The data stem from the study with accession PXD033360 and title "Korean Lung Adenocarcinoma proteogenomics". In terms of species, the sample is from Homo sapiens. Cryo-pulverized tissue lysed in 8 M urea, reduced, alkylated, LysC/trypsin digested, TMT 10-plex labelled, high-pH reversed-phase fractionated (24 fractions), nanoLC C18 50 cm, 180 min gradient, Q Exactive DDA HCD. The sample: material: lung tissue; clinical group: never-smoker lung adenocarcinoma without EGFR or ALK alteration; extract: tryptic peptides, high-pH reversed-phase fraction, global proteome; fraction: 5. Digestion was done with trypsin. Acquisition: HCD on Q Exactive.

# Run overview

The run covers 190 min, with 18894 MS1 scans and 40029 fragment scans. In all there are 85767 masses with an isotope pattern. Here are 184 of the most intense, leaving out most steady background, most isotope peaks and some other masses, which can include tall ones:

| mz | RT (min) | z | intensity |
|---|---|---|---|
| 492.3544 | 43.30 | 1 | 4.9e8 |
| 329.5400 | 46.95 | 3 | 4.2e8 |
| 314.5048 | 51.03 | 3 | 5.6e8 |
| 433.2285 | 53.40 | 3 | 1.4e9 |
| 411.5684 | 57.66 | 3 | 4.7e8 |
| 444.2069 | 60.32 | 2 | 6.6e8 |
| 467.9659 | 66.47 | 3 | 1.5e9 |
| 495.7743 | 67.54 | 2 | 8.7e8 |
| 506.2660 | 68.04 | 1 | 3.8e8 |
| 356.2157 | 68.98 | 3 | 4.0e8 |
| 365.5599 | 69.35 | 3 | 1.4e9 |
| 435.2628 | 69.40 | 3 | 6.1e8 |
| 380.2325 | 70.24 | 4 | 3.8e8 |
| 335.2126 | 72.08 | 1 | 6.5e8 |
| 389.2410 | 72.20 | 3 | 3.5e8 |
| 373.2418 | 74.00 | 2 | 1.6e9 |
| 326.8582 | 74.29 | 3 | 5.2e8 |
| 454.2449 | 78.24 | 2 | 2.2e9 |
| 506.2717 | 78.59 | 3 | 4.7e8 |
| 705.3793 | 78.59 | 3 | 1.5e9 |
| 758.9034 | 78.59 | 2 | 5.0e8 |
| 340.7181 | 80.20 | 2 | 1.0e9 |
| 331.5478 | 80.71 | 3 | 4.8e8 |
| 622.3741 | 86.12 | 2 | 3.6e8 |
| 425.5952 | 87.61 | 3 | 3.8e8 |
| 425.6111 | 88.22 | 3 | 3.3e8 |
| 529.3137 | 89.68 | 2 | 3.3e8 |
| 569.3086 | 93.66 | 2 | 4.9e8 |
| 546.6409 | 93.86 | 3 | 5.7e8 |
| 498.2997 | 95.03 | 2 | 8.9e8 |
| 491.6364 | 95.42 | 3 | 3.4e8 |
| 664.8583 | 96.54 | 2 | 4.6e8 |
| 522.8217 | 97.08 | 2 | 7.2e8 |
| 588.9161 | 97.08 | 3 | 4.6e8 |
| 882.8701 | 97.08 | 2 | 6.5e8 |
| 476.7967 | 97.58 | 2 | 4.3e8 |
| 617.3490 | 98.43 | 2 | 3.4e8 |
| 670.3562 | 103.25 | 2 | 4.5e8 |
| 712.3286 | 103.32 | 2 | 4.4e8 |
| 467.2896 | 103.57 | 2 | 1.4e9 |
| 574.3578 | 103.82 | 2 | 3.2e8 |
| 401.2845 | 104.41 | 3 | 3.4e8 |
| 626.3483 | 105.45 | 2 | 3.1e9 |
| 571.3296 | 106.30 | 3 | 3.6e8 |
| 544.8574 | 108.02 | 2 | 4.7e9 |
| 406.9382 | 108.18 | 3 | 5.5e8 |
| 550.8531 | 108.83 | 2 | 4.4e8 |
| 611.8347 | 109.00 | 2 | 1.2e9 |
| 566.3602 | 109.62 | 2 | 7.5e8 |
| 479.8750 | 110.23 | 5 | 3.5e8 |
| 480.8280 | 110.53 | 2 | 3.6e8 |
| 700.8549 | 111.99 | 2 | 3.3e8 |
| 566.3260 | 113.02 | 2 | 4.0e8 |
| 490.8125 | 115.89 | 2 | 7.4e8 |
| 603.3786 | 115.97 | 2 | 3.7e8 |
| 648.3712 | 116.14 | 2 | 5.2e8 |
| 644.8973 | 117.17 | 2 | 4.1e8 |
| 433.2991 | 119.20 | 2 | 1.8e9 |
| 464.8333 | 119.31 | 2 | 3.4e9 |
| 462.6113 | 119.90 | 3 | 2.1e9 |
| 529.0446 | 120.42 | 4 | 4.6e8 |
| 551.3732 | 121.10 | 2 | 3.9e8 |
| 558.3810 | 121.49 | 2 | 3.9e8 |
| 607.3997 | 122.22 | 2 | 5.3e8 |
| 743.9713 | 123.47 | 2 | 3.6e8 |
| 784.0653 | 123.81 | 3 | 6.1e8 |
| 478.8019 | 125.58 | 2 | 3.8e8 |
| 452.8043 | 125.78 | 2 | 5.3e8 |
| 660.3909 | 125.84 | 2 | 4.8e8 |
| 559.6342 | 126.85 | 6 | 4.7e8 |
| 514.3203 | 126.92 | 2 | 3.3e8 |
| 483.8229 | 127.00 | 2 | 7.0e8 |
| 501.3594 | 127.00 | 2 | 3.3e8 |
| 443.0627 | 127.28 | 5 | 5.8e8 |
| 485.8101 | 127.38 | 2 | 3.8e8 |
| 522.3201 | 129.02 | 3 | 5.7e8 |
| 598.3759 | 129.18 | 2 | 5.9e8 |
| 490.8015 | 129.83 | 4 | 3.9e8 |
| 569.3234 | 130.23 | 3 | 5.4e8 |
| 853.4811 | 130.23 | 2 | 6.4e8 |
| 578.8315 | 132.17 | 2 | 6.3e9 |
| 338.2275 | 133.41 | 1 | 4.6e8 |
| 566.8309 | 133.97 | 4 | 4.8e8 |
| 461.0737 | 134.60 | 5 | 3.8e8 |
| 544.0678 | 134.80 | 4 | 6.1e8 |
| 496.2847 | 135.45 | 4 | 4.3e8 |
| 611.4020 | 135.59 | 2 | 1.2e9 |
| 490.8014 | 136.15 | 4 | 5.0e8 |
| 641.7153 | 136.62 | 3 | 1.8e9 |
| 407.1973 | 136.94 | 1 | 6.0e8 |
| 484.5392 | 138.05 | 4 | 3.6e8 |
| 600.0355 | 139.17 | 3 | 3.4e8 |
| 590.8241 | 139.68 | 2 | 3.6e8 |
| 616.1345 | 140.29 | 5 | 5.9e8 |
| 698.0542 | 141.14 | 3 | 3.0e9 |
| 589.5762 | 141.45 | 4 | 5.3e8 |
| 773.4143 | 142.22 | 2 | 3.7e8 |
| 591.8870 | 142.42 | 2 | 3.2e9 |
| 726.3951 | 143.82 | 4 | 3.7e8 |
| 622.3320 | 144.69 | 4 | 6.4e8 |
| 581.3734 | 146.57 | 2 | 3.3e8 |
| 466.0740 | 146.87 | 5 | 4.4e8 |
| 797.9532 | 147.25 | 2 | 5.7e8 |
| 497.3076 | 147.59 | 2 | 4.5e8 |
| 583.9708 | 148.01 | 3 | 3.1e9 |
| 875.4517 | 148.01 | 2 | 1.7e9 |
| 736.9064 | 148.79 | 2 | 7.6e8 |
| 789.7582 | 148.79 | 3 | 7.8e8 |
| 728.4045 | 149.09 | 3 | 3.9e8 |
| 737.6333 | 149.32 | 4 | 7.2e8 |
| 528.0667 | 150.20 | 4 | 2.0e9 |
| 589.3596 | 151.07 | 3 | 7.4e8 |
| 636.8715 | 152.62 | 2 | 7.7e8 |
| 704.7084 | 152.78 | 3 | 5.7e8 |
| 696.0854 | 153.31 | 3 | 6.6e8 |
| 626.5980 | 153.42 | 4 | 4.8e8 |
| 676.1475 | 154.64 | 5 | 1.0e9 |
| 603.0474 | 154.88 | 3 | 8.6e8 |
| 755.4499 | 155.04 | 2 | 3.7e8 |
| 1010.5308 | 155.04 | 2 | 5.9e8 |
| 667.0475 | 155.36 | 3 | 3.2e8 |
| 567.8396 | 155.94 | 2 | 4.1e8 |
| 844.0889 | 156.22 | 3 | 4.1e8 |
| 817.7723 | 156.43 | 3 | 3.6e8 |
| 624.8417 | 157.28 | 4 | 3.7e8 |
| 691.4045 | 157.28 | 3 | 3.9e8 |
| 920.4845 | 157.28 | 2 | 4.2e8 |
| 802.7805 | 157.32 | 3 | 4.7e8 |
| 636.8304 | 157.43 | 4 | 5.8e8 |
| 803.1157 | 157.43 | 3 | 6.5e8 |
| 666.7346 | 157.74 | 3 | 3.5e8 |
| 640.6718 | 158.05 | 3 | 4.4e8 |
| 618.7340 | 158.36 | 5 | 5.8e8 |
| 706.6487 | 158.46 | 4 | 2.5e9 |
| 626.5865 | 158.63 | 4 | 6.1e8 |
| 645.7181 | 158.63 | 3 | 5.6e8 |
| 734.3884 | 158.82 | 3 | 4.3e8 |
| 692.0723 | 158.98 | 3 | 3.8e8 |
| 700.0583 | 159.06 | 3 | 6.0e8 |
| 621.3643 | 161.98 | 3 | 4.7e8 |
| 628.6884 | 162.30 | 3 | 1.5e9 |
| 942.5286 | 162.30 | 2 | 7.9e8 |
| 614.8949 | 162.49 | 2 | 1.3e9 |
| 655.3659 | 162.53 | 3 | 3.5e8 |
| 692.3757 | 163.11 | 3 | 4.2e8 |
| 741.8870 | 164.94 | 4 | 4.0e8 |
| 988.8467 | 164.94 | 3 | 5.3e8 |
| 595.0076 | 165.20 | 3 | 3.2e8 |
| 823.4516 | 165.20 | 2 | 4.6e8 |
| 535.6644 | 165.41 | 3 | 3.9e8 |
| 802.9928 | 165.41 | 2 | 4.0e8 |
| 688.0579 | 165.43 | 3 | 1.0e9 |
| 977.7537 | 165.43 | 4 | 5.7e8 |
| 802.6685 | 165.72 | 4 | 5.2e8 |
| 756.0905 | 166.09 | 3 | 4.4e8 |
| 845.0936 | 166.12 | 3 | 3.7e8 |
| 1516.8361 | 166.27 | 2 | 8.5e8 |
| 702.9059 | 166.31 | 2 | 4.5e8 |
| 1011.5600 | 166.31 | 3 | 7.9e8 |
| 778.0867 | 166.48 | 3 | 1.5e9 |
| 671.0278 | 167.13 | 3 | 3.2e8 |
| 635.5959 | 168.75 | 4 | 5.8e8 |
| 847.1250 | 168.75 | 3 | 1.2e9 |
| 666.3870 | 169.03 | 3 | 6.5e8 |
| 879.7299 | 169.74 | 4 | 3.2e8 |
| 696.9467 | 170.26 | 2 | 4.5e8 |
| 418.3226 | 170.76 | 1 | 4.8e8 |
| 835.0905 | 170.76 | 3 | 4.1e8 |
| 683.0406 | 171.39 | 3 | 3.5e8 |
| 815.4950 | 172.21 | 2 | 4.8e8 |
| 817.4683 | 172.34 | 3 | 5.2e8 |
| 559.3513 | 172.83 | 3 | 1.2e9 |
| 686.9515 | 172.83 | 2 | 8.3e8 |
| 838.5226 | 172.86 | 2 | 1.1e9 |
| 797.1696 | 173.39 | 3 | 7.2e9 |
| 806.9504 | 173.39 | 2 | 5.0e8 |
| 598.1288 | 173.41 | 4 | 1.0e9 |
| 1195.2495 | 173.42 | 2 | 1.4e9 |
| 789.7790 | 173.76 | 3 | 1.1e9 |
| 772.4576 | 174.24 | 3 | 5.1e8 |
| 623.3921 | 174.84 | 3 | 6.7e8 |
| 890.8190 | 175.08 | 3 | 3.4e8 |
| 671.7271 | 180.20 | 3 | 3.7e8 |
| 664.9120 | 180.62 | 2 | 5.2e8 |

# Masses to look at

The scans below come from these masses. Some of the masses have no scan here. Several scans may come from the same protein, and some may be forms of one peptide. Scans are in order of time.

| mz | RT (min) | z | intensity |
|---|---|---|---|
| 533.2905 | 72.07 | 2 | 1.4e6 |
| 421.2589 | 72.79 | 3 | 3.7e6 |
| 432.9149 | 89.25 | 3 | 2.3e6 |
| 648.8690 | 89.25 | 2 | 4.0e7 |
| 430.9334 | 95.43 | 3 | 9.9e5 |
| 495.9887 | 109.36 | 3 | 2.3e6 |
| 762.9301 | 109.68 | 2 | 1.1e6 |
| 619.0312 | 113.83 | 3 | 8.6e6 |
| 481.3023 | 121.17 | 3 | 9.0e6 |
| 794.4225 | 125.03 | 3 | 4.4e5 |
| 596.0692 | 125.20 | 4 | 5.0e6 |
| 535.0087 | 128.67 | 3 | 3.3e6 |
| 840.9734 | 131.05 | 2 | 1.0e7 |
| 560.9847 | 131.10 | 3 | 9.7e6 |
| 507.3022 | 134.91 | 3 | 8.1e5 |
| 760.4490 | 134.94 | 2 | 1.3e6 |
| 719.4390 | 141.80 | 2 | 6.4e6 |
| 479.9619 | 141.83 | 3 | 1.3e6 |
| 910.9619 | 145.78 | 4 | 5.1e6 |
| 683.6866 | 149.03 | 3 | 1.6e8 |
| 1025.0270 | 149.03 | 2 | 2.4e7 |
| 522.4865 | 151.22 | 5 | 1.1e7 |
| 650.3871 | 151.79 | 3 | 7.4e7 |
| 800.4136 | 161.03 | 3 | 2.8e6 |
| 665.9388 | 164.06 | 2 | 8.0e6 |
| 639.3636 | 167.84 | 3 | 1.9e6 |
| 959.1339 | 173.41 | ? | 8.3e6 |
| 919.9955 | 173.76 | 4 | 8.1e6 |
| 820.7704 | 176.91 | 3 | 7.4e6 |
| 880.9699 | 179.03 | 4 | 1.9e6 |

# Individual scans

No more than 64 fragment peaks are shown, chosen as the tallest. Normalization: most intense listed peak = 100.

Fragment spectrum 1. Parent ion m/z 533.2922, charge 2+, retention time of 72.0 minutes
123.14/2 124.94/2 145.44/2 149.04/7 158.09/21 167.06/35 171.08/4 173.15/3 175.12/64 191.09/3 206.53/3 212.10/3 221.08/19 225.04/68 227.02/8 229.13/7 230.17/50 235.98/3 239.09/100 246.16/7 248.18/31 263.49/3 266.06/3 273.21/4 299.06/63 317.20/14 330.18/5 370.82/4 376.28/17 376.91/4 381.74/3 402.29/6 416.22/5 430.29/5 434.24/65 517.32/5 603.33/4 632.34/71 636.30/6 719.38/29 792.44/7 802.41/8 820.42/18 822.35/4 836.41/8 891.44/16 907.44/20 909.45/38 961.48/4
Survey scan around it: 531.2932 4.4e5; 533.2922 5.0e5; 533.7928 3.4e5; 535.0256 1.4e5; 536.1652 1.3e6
Candidate peptides:
* (+229.16)-SLSN(+0.98)STAR, probability 99%
From: Serpin H1 (SERPINH1, P50454)
Matched peaks: 632.34 = b4; 434.24 = y4; 175.12 = y1; 230.17 = intact tag; 719.38 = b5; 158.09 = y1-NH3; 820.42 = b6; 317.20 = b1; 802.41 = b6-H2O; 246.16 = y2; 229.13 = y2-NH3; 402.29 = a2; 636.30 = y6; 330.18 = y3-NH3; 416.22 = y4-H2O; 430.29 = b2; 517.32 = b3

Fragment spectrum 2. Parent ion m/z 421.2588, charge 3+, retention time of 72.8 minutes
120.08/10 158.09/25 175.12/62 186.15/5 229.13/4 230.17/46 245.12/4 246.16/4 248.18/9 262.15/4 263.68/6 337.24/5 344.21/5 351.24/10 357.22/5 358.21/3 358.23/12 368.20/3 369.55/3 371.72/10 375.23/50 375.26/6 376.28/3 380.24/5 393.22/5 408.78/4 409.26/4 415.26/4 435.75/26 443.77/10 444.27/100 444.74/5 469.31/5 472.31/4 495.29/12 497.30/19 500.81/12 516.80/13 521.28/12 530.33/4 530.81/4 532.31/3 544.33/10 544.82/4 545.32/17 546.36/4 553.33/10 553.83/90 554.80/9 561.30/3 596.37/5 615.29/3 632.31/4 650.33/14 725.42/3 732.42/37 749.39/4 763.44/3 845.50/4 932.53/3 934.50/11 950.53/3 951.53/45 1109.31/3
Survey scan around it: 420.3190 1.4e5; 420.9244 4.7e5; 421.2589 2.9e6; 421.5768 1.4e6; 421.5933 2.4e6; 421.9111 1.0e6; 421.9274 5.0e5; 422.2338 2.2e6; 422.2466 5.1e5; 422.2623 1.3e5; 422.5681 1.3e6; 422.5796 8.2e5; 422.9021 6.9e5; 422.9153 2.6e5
Candidate peptides:
* (+229.16)-NK(+229.16)ADLSR, probability 98%
From: Serpin H1 (SERPINH1, P50454)
Matched peaks: 444.27 = b4²⁺; 175.12 = y1; 375.23 = y3; 230.17 = intact tag; 435.75 = b4-NH3²⁺; 158.09 = y1-NH3; 500.81 = b5²⁺; 351.24 = b2²⁺; 544.33 = b6²⁺; 357.22 = y3-H2O; 344.21 = b1; 245.12 = y2-NH3; 415.26 = prec-H2O³⁺; 262.15 = y2; 561.30 = y5; 358.21 = y3-NH3

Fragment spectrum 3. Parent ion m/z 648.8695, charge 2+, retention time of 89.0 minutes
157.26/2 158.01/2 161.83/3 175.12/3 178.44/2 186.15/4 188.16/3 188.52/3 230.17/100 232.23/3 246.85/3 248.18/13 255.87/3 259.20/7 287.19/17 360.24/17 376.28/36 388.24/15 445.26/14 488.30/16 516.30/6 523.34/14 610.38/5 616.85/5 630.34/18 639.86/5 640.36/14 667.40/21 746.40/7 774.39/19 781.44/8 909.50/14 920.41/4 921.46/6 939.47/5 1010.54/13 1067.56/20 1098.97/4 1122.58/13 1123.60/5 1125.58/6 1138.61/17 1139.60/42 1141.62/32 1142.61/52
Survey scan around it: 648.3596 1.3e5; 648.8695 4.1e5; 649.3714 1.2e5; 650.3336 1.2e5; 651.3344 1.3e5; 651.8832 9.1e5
Candidate peptides:
* (+229.16)-GTGANGSFK(+229.16), probability 99%
From: Histone H1.10 (H1-10, Q92522)
Matched peaks: 230.17 = intact tag; 376.28 = y1; 667.40 = y4; 774.39 = b7; 630.34 = b5; 287.19 = b1; 360.24 = a2; 488.30 = a4; 388.24 = b2; 909.50 = y7; 640.36 = prec-NH3²⁺; 523.34 = y2; 445.26 = b3; 1010.54 = y8; 781.44 = y5; 746.40 = a7; 259.20 = a1; 516.30 = b4; 921.46 = b8; 610.38 = y3; 639.86 = prec-H2O²⁺

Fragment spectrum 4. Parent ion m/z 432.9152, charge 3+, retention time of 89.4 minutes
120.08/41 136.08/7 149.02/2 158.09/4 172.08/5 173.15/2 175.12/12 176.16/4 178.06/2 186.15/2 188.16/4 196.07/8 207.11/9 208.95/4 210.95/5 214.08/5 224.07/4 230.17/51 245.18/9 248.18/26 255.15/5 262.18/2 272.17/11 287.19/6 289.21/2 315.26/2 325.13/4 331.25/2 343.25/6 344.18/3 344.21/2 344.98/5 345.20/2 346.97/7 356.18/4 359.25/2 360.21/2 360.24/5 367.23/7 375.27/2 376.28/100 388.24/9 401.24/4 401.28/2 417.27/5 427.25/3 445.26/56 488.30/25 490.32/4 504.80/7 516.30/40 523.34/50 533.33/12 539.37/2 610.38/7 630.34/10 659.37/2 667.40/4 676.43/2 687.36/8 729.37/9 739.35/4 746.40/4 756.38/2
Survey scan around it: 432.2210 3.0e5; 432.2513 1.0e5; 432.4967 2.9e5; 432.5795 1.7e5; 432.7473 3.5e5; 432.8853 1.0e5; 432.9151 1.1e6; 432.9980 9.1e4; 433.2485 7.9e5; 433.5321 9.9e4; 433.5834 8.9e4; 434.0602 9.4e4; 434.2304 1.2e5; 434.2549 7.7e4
Same neutral mass as scan 3, in a different charge state and at about the same time. Recurring here: scan 3's b2, b3, b4, b5, y1, y2, y3 and y4.
Candidate peptides:
* (+229.16)-GTGANGSFK(+229.16), probability 99%
From: Histone H1.10 (H1-10, Q92522)
Matched peaks: 376.28 = y1; 445.26 = b3; 230.17 = intact tag; 523.34 = y2; 120.08 = imm. F; 516.30 = b4; 488.30 = a4; 630.34 = b5; 388.24 = b2; 687.36 = b6; 610.38 = y3; 287.19 = b1; 417.27 = a3; 360.24 = a2; 667.40 = y4; 427.25 = b3-H2O; 756.38 = b7-H2O; 262.18 = y2²⁺; 359.25 = y1-NH3; 659.37 = a6

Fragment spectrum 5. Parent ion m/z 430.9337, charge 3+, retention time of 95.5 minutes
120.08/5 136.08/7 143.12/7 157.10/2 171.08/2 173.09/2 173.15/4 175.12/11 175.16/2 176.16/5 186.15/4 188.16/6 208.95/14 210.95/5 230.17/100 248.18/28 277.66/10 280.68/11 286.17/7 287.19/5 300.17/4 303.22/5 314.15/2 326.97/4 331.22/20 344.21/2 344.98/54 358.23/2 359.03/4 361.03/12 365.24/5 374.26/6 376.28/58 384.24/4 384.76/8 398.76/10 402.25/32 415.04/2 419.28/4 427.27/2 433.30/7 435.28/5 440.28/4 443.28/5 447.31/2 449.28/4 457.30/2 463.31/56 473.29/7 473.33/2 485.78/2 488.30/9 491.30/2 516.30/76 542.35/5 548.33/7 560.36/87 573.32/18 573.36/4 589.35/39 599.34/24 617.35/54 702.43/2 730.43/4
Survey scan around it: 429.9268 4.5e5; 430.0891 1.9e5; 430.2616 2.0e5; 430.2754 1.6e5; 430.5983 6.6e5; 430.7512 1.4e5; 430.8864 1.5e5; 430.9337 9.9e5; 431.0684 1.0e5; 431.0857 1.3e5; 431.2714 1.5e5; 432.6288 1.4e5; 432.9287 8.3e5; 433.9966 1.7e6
Candidate peptides:
* (+229.16)-TANTLPSK(+229.16) picked at isotope +1, probability 99%
From: Interleukin-1 receptor-associated kinase 4 (IRAK4, Q9NWZ3)
Matched peaks: 230.17 = intact tag; 560.36 = y3; 516.30 = b3; 376.28 = y1; 463.31 = y2; 617.35 = b4; 589.35 = a4; 402.25 = b2; 599.34 = b4-H2O; 331.22 = b1; 280.68 = y3²⁺; 488.30 = a3; 374.26 = a2; 303.22 = a1; 542.35 = y3-H2O; 384.24 = b2-H2O; 730.43 = b5; 702.43 = a5

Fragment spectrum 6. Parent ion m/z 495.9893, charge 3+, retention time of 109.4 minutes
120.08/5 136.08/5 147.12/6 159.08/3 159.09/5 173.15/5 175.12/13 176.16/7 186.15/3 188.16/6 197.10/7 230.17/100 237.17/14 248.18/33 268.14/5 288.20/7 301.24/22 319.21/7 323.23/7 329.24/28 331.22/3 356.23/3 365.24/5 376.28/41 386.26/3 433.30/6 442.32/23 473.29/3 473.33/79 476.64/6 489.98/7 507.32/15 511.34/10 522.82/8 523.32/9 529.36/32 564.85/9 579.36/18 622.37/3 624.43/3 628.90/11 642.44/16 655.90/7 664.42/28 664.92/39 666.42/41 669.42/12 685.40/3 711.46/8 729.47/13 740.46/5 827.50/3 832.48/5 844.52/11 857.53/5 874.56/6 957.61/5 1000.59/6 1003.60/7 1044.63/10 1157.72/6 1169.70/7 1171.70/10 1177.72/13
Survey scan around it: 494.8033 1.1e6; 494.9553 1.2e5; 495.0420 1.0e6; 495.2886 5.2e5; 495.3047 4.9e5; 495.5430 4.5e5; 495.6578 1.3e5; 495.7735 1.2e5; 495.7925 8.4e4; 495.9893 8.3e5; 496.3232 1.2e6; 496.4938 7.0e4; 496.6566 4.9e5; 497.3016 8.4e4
Candidate peptides:
* (+229.16)-VLSLSAGRPK(+229.16), probability 99%
From: Major vault protein (MVP, Q14764)
Matched peaks: 230.17 = intact tag; 473.33 = y2; 376.28 = y1; 529.36 = b3; 329.24 = b1; 442.32 = b2; 301.24 = a1; 579.36 = y9²⁺; 642.44 = b4; 507.32 = b8²⁺; 237.17 = y2²⁺; 729.47 = b5; 669.42 = y4-NH3; 844.52 = y6; 1044.63 = y8; 511.34 = b3-H2O; 523.32 = y8²⁺+i; 522.82 = y8²⁺; 711.46 = b5-H2O; 489.98 = prec-H2O³⁺; 1157.72 = y9; 957.61 = y7; 857.53 = b7; 740.46 = y5-NH3; 159.08 = internal SA; 827.50 = y6-NH3; 624.43 = b4-H2O

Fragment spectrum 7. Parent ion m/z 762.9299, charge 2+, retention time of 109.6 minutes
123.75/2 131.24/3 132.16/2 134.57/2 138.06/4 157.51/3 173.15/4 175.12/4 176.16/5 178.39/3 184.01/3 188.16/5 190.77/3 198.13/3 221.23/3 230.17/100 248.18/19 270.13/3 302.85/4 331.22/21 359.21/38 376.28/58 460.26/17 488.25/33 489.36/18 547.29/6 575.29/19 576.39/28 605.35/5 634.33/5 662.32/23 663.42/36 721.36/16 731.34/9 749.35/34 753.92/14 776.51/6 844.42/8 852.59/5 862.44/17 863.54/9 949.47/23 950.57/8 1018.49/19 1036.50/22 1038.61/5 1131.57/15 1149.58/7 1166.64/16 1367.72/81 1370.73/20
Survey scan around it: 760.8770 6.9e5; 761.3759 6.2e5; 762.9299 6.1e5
Candidate peptides:
* (+229.16)-EESSSISSLK(+229.16), probability 99%
From: TATA element modulatory factor (TMF1, P82094)
Matched peaks: 230.17 = intact tag; 376.28 = y1; 359.21 = b1; 663.42 = y4; 749.35 = b5; 488.25 = b2; 576.39 = y3; 662.32 = b4; 949.47 = b7; 1036.50 = b8; 331.22 = a1; 575.29 = b3; 1018.49 = b8-H2O; 489.36 = y2; 862.44 = b6; 460.26 = a2; 1166.64 = y9; 721.36 = a5; 1131.57 = b9-H2O; 753.92 = prec-H2O²⁺; 731.34 = b5-H2O; 863.54 = y6; 950.57 = y7; 844.42 = b6-H2O; 1149.58 = b9; 776.51 = y5; 547.29 = a3; 634.33 = a4

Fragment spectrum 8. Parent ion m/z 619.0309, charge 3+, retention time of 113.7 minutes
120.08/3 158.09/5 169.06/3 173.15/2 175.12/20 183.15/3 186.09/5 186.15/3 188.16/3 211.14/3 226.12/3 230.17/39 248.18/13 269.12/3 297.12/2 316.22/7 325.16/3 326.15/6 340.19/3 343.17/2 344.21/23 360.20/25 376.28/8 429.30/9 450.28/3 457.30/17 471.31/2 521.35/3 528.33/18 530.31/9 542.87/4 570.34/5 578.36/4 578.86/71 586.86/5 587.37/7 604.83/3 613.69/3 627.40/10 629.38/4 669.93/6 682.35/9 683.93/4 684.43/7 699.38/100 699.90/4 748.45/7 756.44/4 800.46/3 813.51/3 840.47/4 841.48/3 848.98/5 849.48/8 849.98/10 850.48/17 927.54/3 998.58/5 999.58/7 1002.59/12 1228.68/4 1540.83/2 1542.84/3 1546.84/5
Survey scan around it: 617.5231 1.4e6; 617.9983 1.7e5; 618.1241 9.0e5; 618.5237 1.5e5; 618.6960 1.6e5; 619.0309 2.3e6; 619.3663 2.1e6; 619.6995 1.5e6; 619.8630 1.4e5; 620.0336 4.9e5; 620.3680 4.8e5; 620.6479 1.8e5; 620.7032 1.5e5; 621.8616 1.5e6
Candidate peptides:
* (+229.16)-NIAVGK(+229.16)DPLEGQR, probability 99%
From: AH receptor-interacting protein (AIP, O00170)
Matched peaks: 699.38 = y6; 578.86 = b7²⁺; 230.17 = intact tag; 360.20 = y3; 344.21 = b1; 175.12 = y1; 528.33 = b3; 457.30 = b2; 627.40 = b4; 530.31 = internal GK(+229.16)D; 429.30 = a2; 682.35 = y6-NH3; 748.45 = b10²⁺; 684.43 = b5; 316.22 = a1; 158.09 = y1-NH3; 570.34 = b7-NH3²⁺; 186.09 = internal GQ; 629.38 = internal VGK(+229.16)D; 699.90 = y11²⁺; 756.44 = y12²⁺; 1228.68 = y9; 683.93 = b9²⁺; 183.15 = internal PL-CO; 521.35 = b6²⁺; 211.14 = internal PL; 340.19 = internal PLE; 343.17 = y3-NH3

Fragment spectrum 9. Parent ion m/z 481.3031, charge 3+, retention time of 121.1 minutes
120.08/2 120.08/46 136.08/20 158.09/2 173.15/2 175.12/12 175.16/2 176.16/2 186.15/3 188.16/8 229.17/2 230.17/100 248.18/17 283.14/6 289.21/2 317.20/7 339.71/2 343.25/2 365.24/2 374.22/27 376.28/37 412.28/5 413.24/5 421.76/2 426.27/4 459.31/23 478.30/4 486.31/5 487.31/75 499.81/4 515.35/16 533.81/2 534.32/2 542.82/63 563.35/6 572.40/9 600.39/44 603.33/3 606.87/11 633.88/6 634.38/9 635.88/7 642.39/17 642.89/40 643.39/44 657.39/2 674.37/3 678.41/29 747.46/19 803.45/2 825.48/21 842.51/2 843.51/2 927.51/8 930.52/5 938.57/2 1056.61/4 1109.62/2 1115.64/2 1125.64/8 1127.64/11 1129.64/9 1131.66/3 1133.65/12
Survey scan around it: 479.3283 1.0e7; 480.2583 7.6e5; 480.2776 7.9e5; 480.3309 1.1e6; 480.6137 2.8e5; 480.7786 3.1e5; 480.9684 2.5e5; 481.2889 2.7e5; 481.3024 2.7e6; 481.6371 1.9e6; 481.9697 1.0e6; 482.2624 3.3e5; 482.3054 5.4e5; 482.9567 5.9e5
Candidate peptides:
* (+229.16)-SGLIFYRK(+229.16), probability 99%
From: Serine hydroxymethyltransferase, mitochondrial (SHMT2, P34897)
Matched peaks: 230.17 = intact tag; 487.31 = b3; 120.08 = imm. F; 600.39 = b4; 376.28 = y1; 678.41 = y3-NH3; 374.22 = b2; 459.31 = a3; 825.48 = y4-NH3; 136.08 = imm. Y; 747.46 = b5; 515.35 = y2-NH3; 572.40 = a4; 317.20 = b1; 563.35 = y7²⁺; 413.24 = y4-NH3²⁺; 478.30 = y5²⁺; 289.21 = a1; 339.71 = y3-NH3²⁺; 534.32 = b7²⁺+i; 533.81 = b7²⁺; 421.76 = y4²⁺; 843.51 = y4+i; 842.51 = y4; 938.57 = y5-NH3

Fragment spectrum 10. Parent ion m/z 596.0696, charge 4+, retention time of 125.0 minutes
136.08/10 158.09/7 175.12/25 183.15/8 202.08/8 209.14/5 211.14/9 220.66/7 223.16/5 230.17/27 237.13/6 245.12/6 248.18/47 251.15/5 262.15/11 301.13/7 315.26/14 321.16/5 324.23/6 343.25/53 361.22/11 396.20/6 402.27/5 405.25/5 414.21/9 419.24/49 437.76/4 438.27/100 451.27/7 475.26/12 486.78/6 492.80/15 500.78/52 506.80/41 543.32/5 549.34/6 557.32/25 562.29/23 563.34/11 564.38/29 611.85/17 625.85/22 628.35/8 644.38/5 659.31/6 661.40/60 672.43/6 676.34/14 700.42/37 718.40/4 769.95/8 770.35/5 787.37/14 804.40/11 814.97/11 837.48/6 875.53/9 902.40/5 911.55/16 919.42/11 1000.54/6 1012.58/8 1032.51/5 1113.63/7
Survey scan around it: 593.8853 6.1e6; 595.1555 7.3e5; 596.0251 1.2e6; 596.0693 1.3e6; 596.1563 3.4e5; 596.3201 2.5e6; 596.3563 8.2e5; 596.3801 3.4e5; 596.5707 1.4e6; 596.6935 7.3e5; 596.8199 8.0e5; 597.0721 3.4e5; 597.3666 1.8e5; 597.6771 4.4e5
Candidate peptides:
* (+229.16)-IPPYHYIHVLDQNSNVSR, probability 99%
From: Major vault protein (MVP, Q14764)
Matched peaks: 343.25 = b1; 500.78 = b6²⁺; 419.24 = b5²⁺; 700.42 = b4; 230.17 = intact tag; 557.32 = b7²⁺; 175.12 = y1; 562.29 = y5; 625.85 = b8²⁺; 787.37 = y7-NH3; 676.34 = y6; 315.26 = a1; 475.26 = y4; 361.22 = y3; 804.40 = y7; 262.15 = y2; 919.42 = y8; 136.08 = imm. Y; 414.21 = internal HYI; 202.08 = internal NS; 158.09 = y1-NH3; 1113.63 = b7; 301.13 = internal YH; 245.12 = y2-NH3; 237.13 = internal HV; 837.48 = b5; 672.43 = a4; 1000.54 = b6; 659.31 = y6-NH3; 209.14 = internal HV-CO; 902.40 = y8-NH3; 1032.51 = y9; 251.15 = internal IH; 223.16 = internal IH-CO

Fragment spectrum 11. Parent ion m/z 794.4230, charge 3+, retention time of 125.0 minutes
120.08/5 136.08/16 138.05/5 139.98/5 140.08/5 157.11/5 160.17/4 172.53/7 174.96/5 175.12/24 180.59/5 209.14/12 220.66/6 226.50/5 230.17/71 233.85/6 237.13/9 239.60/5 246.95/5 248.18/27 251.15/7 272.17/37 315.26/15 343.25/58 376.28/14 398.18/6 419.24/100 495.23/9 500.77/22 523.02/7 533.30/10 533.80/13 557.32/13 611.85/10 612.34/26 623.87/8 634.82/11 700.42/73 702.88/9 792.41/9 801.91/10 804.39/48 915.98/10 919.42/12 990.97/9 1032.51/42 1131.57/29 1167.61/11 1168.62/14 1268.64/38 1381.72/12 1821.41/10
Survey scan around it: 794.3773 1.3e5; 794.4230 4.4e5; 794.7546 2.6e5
Same neutral mass as scan 10, in a different charge state and at about the same time. Shared peaks include scan 10's b4, b5²⁺, b6²⁺, b7²⁺, y1, y7, y8 and y9.
Candidate peptides:
* (+229.16)-IPPYHYIHVLDQNSNVSR, probability 99%
From: Major vault protein (MVP, Q14764)
Matched peaks: 419.24 = b5²⁺; 700.42 = b4; 230.17 = intact tag; 343.25 = b1; 804.39 = y7; 1032.51 = y9; 1268.64 = y11; 1131.57 = y10; 175.12 = y1; 500.77 = b6²⁺; 136.08 = imm. Y; 315.26 = a1; 557.32 = b7²⁺; 919.42 = y8; 1381.72 = y12; 209.14 = internal HV-CO; 634.82 = y11²⁺; 237.13 = internal HV; 495.23 = internal PPYH; 251.15 = internal IH; 398.18 = internal PYH; 157.11 = y1-H2O

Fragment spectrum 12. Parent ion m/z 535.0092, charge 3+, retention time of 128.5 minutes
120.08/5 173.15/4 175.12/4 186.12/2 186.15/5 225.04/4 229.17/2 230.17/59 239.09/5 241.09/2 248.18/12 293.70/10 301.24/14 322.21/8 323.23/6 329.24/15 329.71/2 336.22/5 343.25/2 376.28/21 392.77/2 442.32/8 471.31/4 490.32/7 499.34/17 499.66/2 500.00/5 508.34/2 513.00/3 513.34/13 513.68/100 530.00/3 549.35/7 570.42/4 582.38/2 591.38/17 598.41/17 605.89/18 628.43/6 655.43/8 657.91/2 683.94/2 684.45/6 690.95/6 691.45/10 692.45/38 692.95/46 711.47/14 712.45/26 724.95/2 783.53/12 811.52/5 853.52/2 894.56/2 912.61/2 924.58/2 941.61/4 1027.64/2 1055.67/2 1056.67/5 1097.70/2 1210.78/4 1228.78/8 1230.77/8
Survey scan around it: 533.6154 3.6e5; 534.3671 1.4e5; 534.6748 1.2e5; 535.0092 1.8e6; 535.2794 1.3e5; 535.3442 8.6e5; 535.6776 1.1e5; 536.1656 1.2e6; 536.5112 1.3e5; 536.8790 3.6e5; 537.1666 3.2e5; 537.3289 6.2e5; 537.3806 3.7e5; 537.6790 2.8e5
Candidate peptides:
* (+229.16)-VLGVNVM(+15.99)LRK(+229.16), probability 99%
From: Cellular retinoic acid-binding protein 2 (CRABP2, P29373)
Matched peaks: 513.68 = prec-CH4SO³⁺; 230.17 = intact tag; 712.45 = b5; 376.28 = y1; 499.34 = b3; 598.41 = b4; 329.24 = b1; 301.24 = a1; 783.53 = a6; 442.32 = b2; 628.43 = y3-NH3; 323.23 = y3²⁺; 811.52 = b6; 941.61 = y6-CH4SO; 570.42 = a4; 1210.78 = y9-CH4SO; 894.56 = b7-CH4SO; 1097.70 = y8-CH4SO

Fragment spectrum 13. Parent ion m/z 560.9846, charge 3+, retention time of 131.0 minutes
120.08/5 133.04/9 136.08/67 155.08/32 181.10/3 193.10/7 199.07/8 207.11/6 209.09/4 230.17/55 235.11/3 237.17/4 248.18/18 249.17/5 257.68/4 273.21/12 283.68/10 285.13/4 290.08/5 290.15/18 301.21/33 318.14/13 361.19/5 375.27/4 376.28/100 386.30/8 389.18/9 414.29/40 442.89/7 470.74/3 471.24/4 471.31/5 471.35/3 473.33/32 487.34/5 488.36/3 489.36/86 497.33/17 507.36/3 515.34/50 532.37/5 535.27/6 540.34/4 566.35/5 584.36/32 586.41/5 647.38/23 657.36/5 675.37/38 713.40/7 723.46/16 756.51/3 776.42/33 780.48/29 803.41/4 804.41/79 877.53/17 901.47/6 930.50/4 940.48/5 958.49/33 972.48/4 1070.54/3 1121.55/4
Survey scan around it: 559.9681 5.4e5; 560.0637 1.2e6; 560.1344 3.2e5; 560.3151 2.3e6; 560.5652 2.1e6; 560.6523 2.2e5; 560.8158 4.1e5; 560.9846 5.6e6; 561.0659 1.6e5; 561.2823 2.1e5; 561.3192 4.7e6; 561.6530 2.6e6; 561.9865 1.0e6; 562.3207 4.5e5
Candidate peptides:
* (+229.16)-ALTC(+57.02)EPGYALK(+229.16), probability 99%
From: Fibulin-2 (FBLN2, P98095)
Matched peaks: 376.28 = y1; 489.36 = y2; 804.41 = b5; 136.08 = imm. Y; 230.17 = intact tag; 515.34 = b3; 414.29 = b2; 675.37 = b4; 301.21 = b1; 776.42 = a5; 958.49 = b7; 155.08 = internal PG; 780.48 = y5; 647.38 = a4; 877.53 = y6; 497.33 = b3-H2O; 723.46 = y4; 318.14 = internal PGY; 273.21 = a1; 389.18 = internal PGYA; 133.04 = imm. C(cam); 386.30 = a2; 901.47 = b6; 207.11 = internal YA-CO; 940.48 = b7-H2O; 290.08 = internal C(+57.02)E; 657.36 = b4-H2O; 487.34 = a3; 1121.55 = b8; 930.50 = a7; 235.11 = internal YA; 471.35 = y2-H2O

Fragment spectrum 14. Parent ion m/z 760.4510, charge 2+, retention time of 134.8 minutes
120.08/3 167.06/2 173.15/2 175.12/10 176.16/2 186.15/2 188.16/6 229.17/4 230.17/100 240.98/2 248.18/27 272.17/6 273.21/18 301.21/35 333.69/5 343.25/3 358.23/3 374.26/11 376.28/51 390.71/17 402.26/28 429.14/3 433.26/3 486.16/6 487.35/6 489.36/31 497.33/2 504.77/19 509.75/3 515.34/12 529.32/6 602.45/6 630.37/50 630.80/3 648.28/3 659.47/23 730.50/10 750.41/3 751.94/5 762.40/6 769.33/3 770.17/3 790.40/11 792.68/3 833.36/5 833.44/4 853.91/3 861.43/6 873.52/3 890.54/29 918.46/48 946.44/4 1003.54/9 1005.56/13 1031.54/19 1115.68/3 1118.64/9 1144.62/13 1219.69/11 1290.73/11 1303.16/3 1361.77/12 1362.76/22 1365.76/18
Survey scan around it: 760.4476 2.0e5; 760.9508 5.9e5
Candidate peptides:
* (+229.16)-ATIDC(+57.02)AGILK(+229.16), probability 99%
From: Nuclear factor of activated T-cells, cytoplasmic 2 (NFATC2, Q13469)
Matched peaks: 230.17 = intact tag; 376.28 = y1; 630.37 = b4; 918.46 = b7; 301.21 = b1; 489.36 = y2; 890.54 = y6; 402.26 = b2; 659.47 = y4; 1031.54 = b8; 273.21 = a1; 1005.56 = y7; 1144.62 = b9; 515.34 = b3; 790.40 = b5; 374.26 = a2; 1219.69 = y9; 730.50 = y5; 1003.54 = a8; 1118.64 = y8; 602.45 = y3; 762.40 = a5; 487.35 = a3; 861.43 = b6; 751.94 = prec-NH3²⁺; 833.44 = a6; 497.33 = b3-H2O

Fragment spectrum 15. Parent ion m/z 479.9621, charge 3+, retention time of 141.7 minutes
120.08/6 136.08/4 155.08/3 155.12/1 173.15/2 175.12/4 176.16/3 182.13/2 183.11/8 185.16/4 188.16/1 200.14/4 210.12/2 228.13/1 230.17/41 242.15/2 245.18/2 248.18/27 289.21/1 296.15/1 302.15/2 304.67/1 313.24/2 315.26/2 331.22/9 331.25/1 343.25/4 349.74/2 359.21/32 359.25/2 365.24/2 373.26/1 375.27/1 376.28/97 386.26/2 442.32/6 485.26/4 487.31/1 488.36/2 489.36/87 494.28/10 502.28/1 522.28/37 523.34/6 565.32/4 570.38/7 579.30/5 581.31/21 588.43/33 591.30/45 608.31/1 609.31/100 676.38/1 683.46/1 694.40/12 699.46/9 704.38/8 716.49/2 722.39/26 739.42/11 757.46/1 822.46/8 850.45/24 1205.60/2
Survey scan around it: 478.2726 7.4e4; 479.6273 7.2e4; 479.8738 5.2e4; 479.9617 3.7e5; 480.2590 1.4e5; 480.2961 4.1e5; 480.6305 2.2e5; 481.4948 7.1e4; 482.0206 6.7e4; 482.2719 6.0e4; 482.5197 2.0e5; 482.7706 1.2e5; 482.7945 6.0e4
Candidate peptides:
* (+229.16)-EYSLQVLK(+229.16), probability 99%
From: Serine hydroxymethyltransferase, mitochondrial (SHMT2, P34897)
Matched peaks: 609.31 = b3; 376.28 = y1; 489.36 = y2; 591.30 = b3-H2O; 230.17 = intact tag; 522.28 = b2; 588.43 = y3; 359.21 = b1; 722.39 = b4; 850.45 = b5; 581.31 = a3; 694.40 = a4; 494.28 = a2; 331.22 = a1; 699.46 = y4-NH3; 704.38 = b4-H2O; 822.46 = a5; 200.14 = internal QV-CO; 136.08 = imm. Y; 716.49 = y4; 359.25 = y1-NH3; 245.18 = y2²⁺; 242.15 = internal LQ; 228.13 = internal QV

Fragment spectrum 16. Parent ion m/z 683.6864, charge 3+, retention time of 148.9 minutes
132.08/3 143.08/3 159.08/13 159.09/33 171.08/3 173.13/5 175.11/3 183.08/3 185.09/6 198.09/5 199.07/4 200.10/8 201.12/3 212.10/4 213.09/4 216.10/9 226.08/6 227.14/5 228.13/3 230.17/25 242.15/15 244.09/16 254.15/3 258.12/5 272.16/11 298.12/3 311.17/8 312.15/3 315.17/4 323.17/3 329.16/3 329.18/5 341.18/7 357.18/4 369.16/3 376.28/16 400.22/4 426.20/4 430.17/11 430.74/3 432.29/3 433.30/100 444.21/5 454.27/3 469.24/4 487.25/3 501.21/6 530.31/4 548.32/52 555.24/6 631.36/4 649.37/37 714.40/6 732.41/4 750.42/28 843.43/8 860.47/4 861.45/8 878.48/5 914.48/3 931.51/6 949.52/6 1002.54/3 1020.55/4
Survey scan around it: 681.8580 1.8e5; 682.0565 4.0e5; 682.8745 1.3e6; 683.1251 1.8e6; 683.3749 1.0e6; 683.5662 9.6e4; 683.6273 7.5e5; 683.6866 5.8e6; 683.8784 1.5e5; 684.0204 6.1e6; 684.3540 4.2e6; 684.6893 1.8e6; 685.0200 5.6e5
Candidate peptides:
* SALQSINEWAAQTTDGK(+229.16), probability 99%
From: Serpin H1 (SERPINH1, P50454)
Matched peaks: 433.30 = y2; 548.32 = y3; 649.37 = y4; 159.09 = imm. W; 750.42 = y5; 230.17 = intact tag; 244.09 = internal NE; 376.28 = y1; 242.15 = internal LQ; 159.08 = b2; 272.16 = b3; 430.17 = internal NEW; 216.10 = internal QS; 200.10 = internal AQ; 861.45 = y6-NH3; 843.43 = b8; 311.17 = internal LQS-H2O; 931.51 = y7-H2O; 949.52 = y7; 501.21 = internal NEWA; 226.08 = internal NE-H2O; 878.48 = y6; 173.13 = internal SI-CO; 198.09 = internal QS-H2O; 329.18 = internal LQS; 258.12 = internal WA; 444.21 = internal SINE; 860.47 = y6-H2O; 400.22 = b4; 530.31 = y3-H2O; 1020.55 = y8; 631.36 = y4-H2O; 469.24 = b5-H2O; 357.18 = internal INE; 732.41 = y5-H2O; 315.17 = internal SIN; 1002.54 = y8-H2O; 201.12 = internal SI; 487.25 = b5; 143.08 = internal AA; 254.15 = b3-H2O; 228.13 = internal IN; 430.74 = y6-H2O²⁺; 329.16 = internal WAA

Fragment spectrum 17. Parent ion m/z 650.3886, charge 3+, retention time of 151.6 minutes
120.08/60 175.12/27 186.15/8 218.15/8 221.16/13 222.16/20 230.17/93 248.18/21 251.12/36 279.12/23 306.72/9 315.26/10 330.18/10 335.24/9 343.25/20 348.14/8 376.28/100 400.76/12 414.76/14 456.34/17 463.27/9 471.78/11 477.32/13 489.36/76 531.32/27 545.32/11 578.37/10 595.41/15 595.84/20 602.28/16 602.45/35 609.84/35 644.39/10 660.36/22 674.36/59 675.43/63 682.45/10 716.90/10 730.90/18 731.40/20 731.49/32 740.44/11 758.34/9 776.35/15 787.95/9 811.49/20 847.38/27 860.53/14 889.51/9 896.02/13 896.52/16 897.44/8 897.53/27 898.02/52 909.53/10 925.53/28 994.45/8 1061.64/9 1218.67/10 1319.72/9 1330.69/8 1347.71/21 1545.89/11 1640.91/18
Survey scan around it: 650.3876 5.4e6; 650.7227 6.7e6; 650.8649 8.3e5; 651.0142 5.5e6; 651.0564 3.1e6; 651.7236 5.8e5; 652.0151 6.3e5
Candidate peptides:
* (+229.16)-IIRSENFEELLK(+229.16), probability 99%
From: Cellular retinoic acid-binding protein 2 (CRABP2, P29373)
Matched peaks: 376.28 = y1; 230.17 = intact tag; 489.36 = y2; 120.08 = imm. F; 674.36 = b9²⁺; 602.45 = y3; 609.84 = b8²⁺; 731.49 = y4; 925.53 = b6-NH3; 660.36 = y9-H2O²⁺; 1347.71 = b9; 343.25 = b1; 811.49 = b5-NH3; 731.40 = b10²⁺+i; 730.90 = b10²⁺; 456.34 = b2; 595.41 = b3-NH3; 860.53 = y5; 414.76 = b5²⁺; 545.32 = b7²⁺; 471.78 = b6²⁺; 315.26 = a1; 644.39 = prec-H2O³⁺; 1218.67 = b8; 682.45 = b4-NH3; 463.27 = b6-NH3²⁺; 1319.72 = y9-H2O; 306.72 = b3²⁺; 1330.69 = b9-NH3

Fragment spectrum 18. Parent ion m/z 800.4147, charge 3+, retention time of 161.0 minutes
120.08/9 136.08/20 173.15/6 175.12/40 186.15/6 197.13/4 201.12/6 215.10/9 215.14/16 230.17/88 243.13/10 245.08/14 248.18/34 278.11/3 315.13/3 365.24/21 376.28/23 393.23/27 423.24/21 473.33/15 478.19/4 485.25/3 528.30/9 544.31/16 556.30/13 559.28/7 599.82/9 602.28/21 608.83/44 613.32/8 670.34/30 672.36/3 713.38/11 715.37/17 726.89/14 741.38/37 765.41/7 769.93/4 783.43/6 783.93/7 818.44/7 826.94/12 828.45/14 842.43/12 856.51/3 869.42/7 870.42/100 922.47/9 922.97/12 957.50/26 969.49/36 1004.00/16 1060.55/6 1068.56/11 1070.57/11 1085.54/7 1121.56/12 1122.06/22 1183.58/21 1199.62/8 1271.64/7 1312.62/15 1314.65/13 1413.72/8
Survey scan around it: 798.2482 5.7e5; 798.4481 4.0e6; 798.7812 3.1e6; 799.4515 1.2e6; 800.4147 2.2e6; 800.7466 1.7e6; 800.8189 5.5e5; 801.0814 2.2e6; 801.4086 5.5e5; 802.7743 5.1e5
Candidate peptides:
* (+229.16)-YYGGAEVVDEIELLC(+57.02)QRR, probability 99%
From: Serine hydroxymethyltransferase, mitochondrial (SHMT2, P34897)
Matched peaks: 870.42 = b6; 230.17 = intact tag; 608.83 = y9²⁺; 175.12 = y1; 741.38 = b5; 969.49 = b7; 670.34 = b4; 393.23 = b1; 957.50 = y7-NH3; 1183.58 = b9; 365.24 = a1; 423.24 = y6²⁺; 602.28 = y4-NH3; 136.08 = imm. Y; 715.37 = y5-NH3; 1004.00 = y17²⁺; 544.31 = y8²⁺; 215.14 = internal EI-CO; 1312.62 = b10; 245.08 = internal DE; 828.45 = y6-NH3; 556.30 = b2; 1314.65 = y10-NH3; 922.97 = y16²⁺+i; 842.43 = a6; 1068.56 = b8; 1070.57 = y8-NH3; 713.38 = a5; 243.13 = internal EI; 528.30 = a2; 599.82 = y9-H2O²⁺; 215.10 = internal VD; 922.47 = y16²⁺; 613.32 = b3; 1413.72 = y11-NH3; 1199.62 = y9-NH3; 765.41 = y12²⁺; 315.13 = internal GGAE; 278.11 = internal YGG

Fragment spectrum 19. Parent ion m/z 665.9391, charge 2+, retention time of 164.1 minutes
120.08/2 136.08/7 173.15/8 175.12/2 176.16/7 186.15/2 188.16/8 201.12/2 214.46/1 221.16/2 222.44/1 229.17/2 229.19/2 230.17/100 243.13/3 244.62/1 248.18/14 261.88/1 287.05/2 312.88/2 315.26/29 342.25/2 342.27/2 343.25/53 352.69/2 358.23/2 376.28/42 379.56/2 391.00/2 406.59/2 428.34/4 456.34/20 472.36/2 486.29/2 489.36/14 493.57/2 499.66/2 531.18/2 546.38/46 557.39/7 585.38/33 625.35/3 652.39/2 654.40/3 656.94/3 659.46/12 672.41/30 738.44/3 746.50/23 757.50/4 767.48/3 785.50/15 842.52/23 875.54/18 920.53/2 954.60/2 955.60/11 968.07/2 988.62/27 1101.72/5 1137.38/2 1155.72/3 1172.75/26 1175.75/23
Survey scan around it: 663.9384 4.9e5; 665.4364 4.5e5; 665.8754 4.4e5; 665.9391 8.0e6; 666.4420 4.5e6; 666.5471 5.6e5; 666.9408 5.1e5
Candidate peptides:
* (+229.16)-LLQ(+0.98)SLGLK(+229.16), probability 99%
From: Major vault protein (MVP, Q14764)
Matched peaks: 230.17 = intact tag; 343.25 = b1; 546.38 = y3; 376.28 = y1; 585.38 = b3; 672.41 = b4; 315.26 = a1; 988.62 = y7; 842.52 = b6; 746.50 = y5; 456.34 = b2; 875.54 = y6; 785.50 = b5; 489.36 = y2; 659.46 = y4; 955.60 = b7; 557.39 = a3; 428.34 = a2; 757.50 = a5; 654.40 = b4-H2O; 767.48 = b5-H2O; 656.94 = prec-H2O²⁺; 243.13 = internal LQ(+0.98); 201.12 = internal SL

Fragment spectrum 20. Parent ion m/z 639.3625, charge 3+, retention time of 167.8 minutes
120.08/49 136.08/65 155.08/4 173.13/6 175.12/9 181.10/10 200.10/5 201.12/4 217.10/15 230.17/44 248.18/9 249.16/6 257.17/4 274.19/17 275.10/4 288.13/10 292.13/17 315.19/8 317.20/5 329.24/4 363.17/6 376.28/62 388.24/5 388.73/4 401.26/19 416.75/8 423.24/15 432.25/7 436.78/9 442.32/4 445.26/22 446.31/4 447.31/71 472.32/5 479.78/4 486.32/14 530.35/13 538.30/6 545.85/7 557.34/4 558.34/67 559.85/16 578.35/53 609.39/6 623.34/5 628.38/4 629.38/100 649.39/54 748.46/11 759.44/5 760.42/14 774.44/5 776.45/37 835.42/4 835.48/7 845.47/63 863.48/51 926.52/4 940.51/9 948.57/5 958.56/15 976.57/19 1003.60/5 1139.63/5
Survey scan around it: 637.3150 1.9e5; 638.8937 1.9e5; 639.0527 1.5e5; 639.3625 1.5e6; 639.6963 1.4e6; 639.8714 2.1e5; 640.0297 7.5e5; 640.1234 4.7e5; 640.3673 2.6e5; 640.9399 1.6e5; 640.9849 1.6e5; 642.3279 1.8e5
Candidate peptides:
* (+229.16)-SAGLAFSLYQAMAK(+229.16), probability 99%
From: Serpin H1 (SERPINH1, P50454)
Matched peaks: 629.38 = b5; 447.31 = y2; 558.34 = b4; 136.08 = imm. Y; 845.47 = b7-H2O; 376.28 = y1; 649.39 = y4; 578.35 = y3; 863.48 = b7; 120.08 = imm. F; 230.17 = intact tag; 776.45 = b6; 445.26 = b3; 976.57 = b8; 292.13 = internal YQ; 958.56 = b8-H2O; 760.42 = y5-NH3; 530.35 = a4; 748.46 = a6; 940.51 = y6; 835.48 = a7; 173.13 = internal SL-CO; 363.17 = internal YQA; 948.57 = a8; 317.20 = b1; 1139.63 = b9; 388.24 = b2; 200.10 = internal QA; 201.12 = internal SL

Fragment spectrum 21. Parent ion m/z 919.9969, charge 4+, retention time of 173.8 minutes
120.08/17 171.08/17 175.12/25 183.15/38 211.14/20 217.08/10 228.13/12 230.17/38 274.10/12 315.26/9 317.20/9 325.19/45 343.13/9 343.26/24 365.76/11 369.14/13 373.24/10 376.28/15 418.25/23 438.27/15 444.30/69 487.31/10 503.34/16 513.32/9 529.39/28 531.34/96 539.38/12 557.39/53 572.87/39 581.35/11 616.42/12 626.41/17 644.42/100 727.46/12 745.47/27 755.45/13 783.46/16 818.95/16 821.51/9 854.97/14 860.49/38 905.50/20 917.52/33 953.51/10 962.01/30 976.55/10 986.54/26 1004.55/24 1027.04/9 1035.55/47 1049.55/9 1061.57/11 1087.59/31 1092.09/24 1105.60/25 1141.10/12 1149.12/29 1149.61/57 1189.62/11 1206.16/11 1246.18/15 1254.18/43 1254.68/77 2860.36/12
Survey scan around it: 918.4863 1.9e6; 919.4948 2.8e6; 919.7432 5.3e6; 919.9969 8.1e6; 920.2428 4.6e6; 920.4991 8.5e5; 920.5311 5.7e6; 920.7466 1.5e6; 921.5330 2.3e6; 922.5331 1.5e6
Candidate peptides:
* (+229.16)-STLITDGSTPINLFNTAFGLLGM(+15.99)GPEGQPLGRR picked at isotope +1, probability 55%
* (+229.16)-STLITDGSTP(+15.99)INLFNTAFGLLGMGPEGQPLGRR picked at isotope +1, probability 10%
* (+229.16)-STLITDGSTPIN(+0.98)LFNTAFGLLGM(+15.99)GPEGQPLGRR, probability 10%
* (+229.16)-STLITDGSTPINLFN(+0.98)TAFGLLGM(+15.99)GPEGQPLGRR, probability 10%
From: Major vault protein (MVP, Q14764)
Matched peaks (best match): 644.42 = b4; 531.34 = b3; 1149.61 = y11-CH4SO; 325.19 = internal PIN; 860.49 = b6; 230.17 = intact tag; 917.52 = b7; 1087.59 = b9-H2O; 745.47 = b5; 986.54 = b8-H2O; 1105.60 = b9; 175.12 = y1; 1004.55 = b8; 418.25 = b2; 626.41 = b4-H2O; 120.08 = imm. F; 503.34 = a3; 783.46 = y7; 438.27 = internal PINL; 616.42 = a4; 727.46 = b5-H2O; 274.10 = internal TDG; 581.35 = y5-NH3; 513.32 = b3-H2O; 317.20 = b1; 1049.55 = y10-NH3

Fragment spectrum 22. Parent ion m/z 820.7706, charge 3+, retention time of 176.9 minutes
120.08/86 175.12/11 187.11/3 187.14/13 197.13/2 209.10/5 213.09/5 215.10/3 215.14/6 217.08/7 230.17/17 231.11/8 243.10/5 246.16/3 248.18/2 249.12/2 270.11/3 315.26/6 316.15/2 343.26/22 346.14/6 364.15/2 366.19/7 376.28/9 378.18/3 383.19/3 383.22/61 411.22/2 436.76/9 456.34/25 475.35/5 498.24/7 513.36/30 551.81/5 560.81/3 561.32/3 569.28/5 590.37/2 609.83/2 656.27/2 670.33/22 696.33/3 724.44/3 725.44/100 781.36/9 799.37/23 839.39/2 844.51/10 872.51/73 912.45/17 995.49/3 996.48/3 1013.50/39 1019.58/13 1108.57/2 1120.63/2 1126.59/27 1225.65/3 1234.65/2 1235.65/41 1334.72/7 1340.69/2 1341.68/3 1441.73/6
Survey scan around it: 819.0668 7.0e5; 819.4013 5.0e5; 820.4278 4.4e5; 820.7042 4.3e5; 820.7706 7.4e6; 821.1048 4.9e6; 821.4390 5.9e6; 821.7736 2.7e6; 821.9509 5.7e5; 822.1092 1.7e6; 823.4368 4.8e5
Candidate peptides:
* (+229.16)-LLGPDFFTDVITIETADHAR, probability 99%
From: Major vault protein (MVP, Q14764)
Matched peaks: 725.44 = b5; 120.08 = imm. F; 872.51 = b6; 383.22 = y3; 1235.65 = b9; 1013.50 = y9; 513.36 = b3; 1126.59 = y10; 456.34 = b2; 799.37 = y7; 670.33 = y6; 343.26 = b1; 230.17 = intact tag; 912.45 = y8; 187.14 = internal IT-CO; 1019.58 = b7; 175.12 = y1; 844.51 = a6; 781.36 = y7-H2O; 231.11 = internal FT-H2O; 366.19 = y3-NH3; 217.08 = internal TD; 498.24 = y4; 1334.72 = b10; 315.26 = a1; 1441.73 = y13; 346.14 = internal FTD-H2O; 215.14 = internal IT; 213.09 = internal PD; 209.10 = internal HA; 569.28 = y5; 246.16 = y2; 187.11 = internal DV-CO; 215.10 = internal DV; 995.49 = y9-H2O; 1225.65 = y11; 270.11 = internal GPD; 383.19 = internal LGPD; 996.48 = y9-NH3; 316.15 = internal TDV; 1340.69 = y12; 364.15 = internal FTD; 1120.63 = b8; 1108.57 = y10-H2O; 197.13 = internal IT-H2O; 249.12 = internal FT

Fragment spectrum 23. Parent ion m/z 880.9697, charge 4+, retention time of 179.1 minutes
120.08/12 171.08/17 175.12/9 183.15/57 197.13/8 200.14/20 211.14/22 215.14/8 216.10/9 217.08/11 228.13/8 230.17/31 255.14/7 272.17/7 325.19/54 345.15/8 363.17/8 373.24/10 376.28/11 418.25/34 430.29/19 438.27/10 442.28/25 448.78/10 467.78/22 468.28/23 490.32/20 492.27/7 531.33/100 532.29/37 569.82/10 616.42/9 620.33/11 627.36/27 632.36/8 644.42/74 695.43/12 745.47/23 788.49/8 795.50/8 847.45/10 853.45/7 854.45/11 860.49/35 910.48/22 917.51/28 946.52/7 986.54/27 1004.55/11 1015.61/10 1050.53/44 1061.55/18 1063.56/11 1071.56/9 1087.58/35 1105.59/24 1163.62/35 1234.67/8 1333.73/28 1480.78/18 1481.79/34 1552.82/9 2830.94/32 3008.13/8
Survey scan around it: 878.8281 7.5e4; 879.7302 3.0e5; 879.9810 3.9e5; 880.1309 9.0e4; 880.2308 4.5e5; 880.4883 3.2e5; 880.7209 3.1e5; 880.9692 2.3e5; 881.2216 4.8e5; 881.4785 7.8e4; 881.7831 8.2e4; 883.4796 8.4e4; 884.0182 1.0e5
Candidate peptides:
* (+229.16)-STLITDGSTPINLFNTAFGLLGM(+15.99)GPEGQPLGR picked at isotope +1, probability 80%
From: Major vault protein (MVP, Q14764), if the peptide is right
Matched peaks: 531.33 = b3; 644.42 = b4; 325.19 = internal PIN; 1050.53 = y11-CH4SO; 860.49 = b6; 1163.62 = y12-CH4SO; 1087.58 = b9-H2O; 418.25 = b2; 1481.79 = y15-CH4SO+i; 230.17 = intact tag; 1333.73 = y14-CH4SO; 917.51 = b7; 627.36 = y6; 986.54 = b8-H2O; 442.28 = y4; 1105.59 = b9; 745.47 = b5; 910.48 = y9; 1480.78 = y15-CH4SO; 120.08 = imm. F; 854.45 = y8+i; 1004.55 = b8; 438.27 = internal PINL; 175.12 = y1; 616.42 = a4; 345.15 = internal FNT-H2O; 363.17 = internal FNT; 853.45 = y8

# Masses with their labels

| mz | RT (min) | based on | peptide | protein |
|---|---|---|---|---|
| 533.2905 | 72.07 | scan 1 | (+229.16)-SLSN(+0.98)STAR | SERPINH1 |
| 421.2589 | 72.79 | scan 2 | (+229.16)-NK(+229.16)ADLSR | SERPINH1 |
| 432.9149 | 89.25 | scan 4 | (+229.16)-GTGANGSFK(+229.16) | H1-10 |
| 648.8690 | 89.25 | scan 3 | (+229.16)-GTGANGSFK(+229.16) | H1-10 |
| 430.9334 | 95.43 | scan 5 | (+229.16)-TANTLPSK(+229.16) picked at isotope +1 | IRAK4 |
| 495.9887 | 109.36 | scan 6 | (+229.16)-VLSLSAGRPK(+229.16) | MVP |
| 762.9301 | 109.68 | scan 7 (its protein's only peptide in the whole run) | (+229.16)-EESSSISSLK(+229.16) | TMF1 (rests on one peptide) |
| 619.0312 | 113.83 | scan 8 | (+229.16)-NIAVGK(+229.16)DPLEGQR | AIP |
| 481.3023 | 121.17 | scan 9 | (+229.16)-SGLIFYRK(+229.16) | SHMT2 |
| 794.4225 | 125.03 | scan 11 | (+229.16)-IPPYHYIHVLDQNSNVSR | MVP |
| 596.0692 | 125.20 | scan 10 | (+229.16)-IPPYHYIHVLDQNSNVSR | MVP |
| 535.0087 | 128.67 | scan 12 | (+229.16)-VLGVNVM(+15.99)LRK(+229.16) | CRABP2 |
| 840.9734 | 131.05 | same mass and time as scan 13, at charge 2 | (+229.16)-ALTC(+57.02)EPGYALK(+229.16) | FBLN2 |
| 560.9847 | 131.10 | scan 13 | (+229.16)-ALTC(+57.02)EPGYALK(+229.16) | FBLN2 |
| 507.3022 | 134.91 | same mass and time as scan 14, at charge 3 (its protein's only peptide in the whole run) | (+229.16)-ATIDC(+57.02)AGILK(+229.16) | NFATC2 (rests on one peptide) |
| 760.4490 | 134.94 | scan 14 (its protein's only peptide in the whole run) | (+229.16)-ATIDC(+57.02)AGILK(+229.16) | NFATC2 (rests on one peptide) |
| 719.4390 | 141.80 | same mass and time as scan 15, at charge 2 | (+229.16)-EYSLQVLK(+229.16) | SHMT2 |
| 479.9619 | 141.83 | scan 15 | (+229.16)-EYSLQVLK(+229.16) | SHMT2 |
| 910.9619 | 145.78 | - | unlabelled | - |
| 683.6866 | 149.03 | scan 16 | SALQSINEWAAQTTDGK(+229.16) | SERPINH1 |
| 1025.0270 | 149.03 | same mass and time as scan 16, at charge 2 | SALQSINEWAAQTTDGK(+229.16) | SERPINH1 |
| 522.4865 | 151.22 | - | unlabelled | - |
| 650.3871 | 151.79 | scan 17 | (+229.16)-IIRSENFEELLK(+229.16) | CRABP2 |
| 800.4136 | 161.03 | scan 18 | (+229.16)-YYGGAEVVDEIELLC(+57.02)QRR | SHMT2 |
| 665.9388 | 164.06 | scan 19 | (+229.16)-LLQ(+0.98)SLGLK(+229.16) | MVP |
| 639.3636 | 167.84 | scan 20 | (+229.16)-SAGLAFSLYQAMAK(+229.16) | SERPINH1 |
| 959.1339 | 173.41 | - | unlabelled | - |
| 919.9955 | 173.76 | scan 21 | (+229.16)-STLITDGSTPINLFNTAFGLLGM(+15.99)GPEGQPLGRR picked at isotope +1 (modification uncertain) | MVP |
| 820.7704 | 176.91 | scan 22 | (+229.16)-LLGPDFFTDVITIETADHAR | MVP |
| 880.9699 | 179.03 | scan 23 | (+229.16)-STLITDGSTPINLFNTAFGLLGM(+15.99)GPEGQPLGR picked at isotope +1 (uncertain) | MVP, if the peptide is right |

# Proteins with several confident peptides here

- Scans 1, 2, 16 and 20: 4 peptides of Serpin H1 (SERPINH1, P50454). These scans cover residues 47-60, 117-124, 168-184 and 333-339 of its 418 residues.
- Scans 6, 10, 11, 19, 21 and 22: 5 peptides of Major vault protein (MVP, Q14764). These scans cover residues 10-27, 497-506, 517-536 and 821-861 of its 893 residues. Scan 23 may belong here too.
- Scans 9, 15 and 18: 3 peptides of Serine hydroxymethyltransferase, mitochondrial (SHMT2, P34897). These scans cover residues 105-122, 287-294 and 349-356 of its 504 residues.
- Scans 12 and 17: 2 peptides of Cellular retinoic acid-binding protein 2 (CRABP2, P29373). These scans cover residues 10-31 of its 138 residues.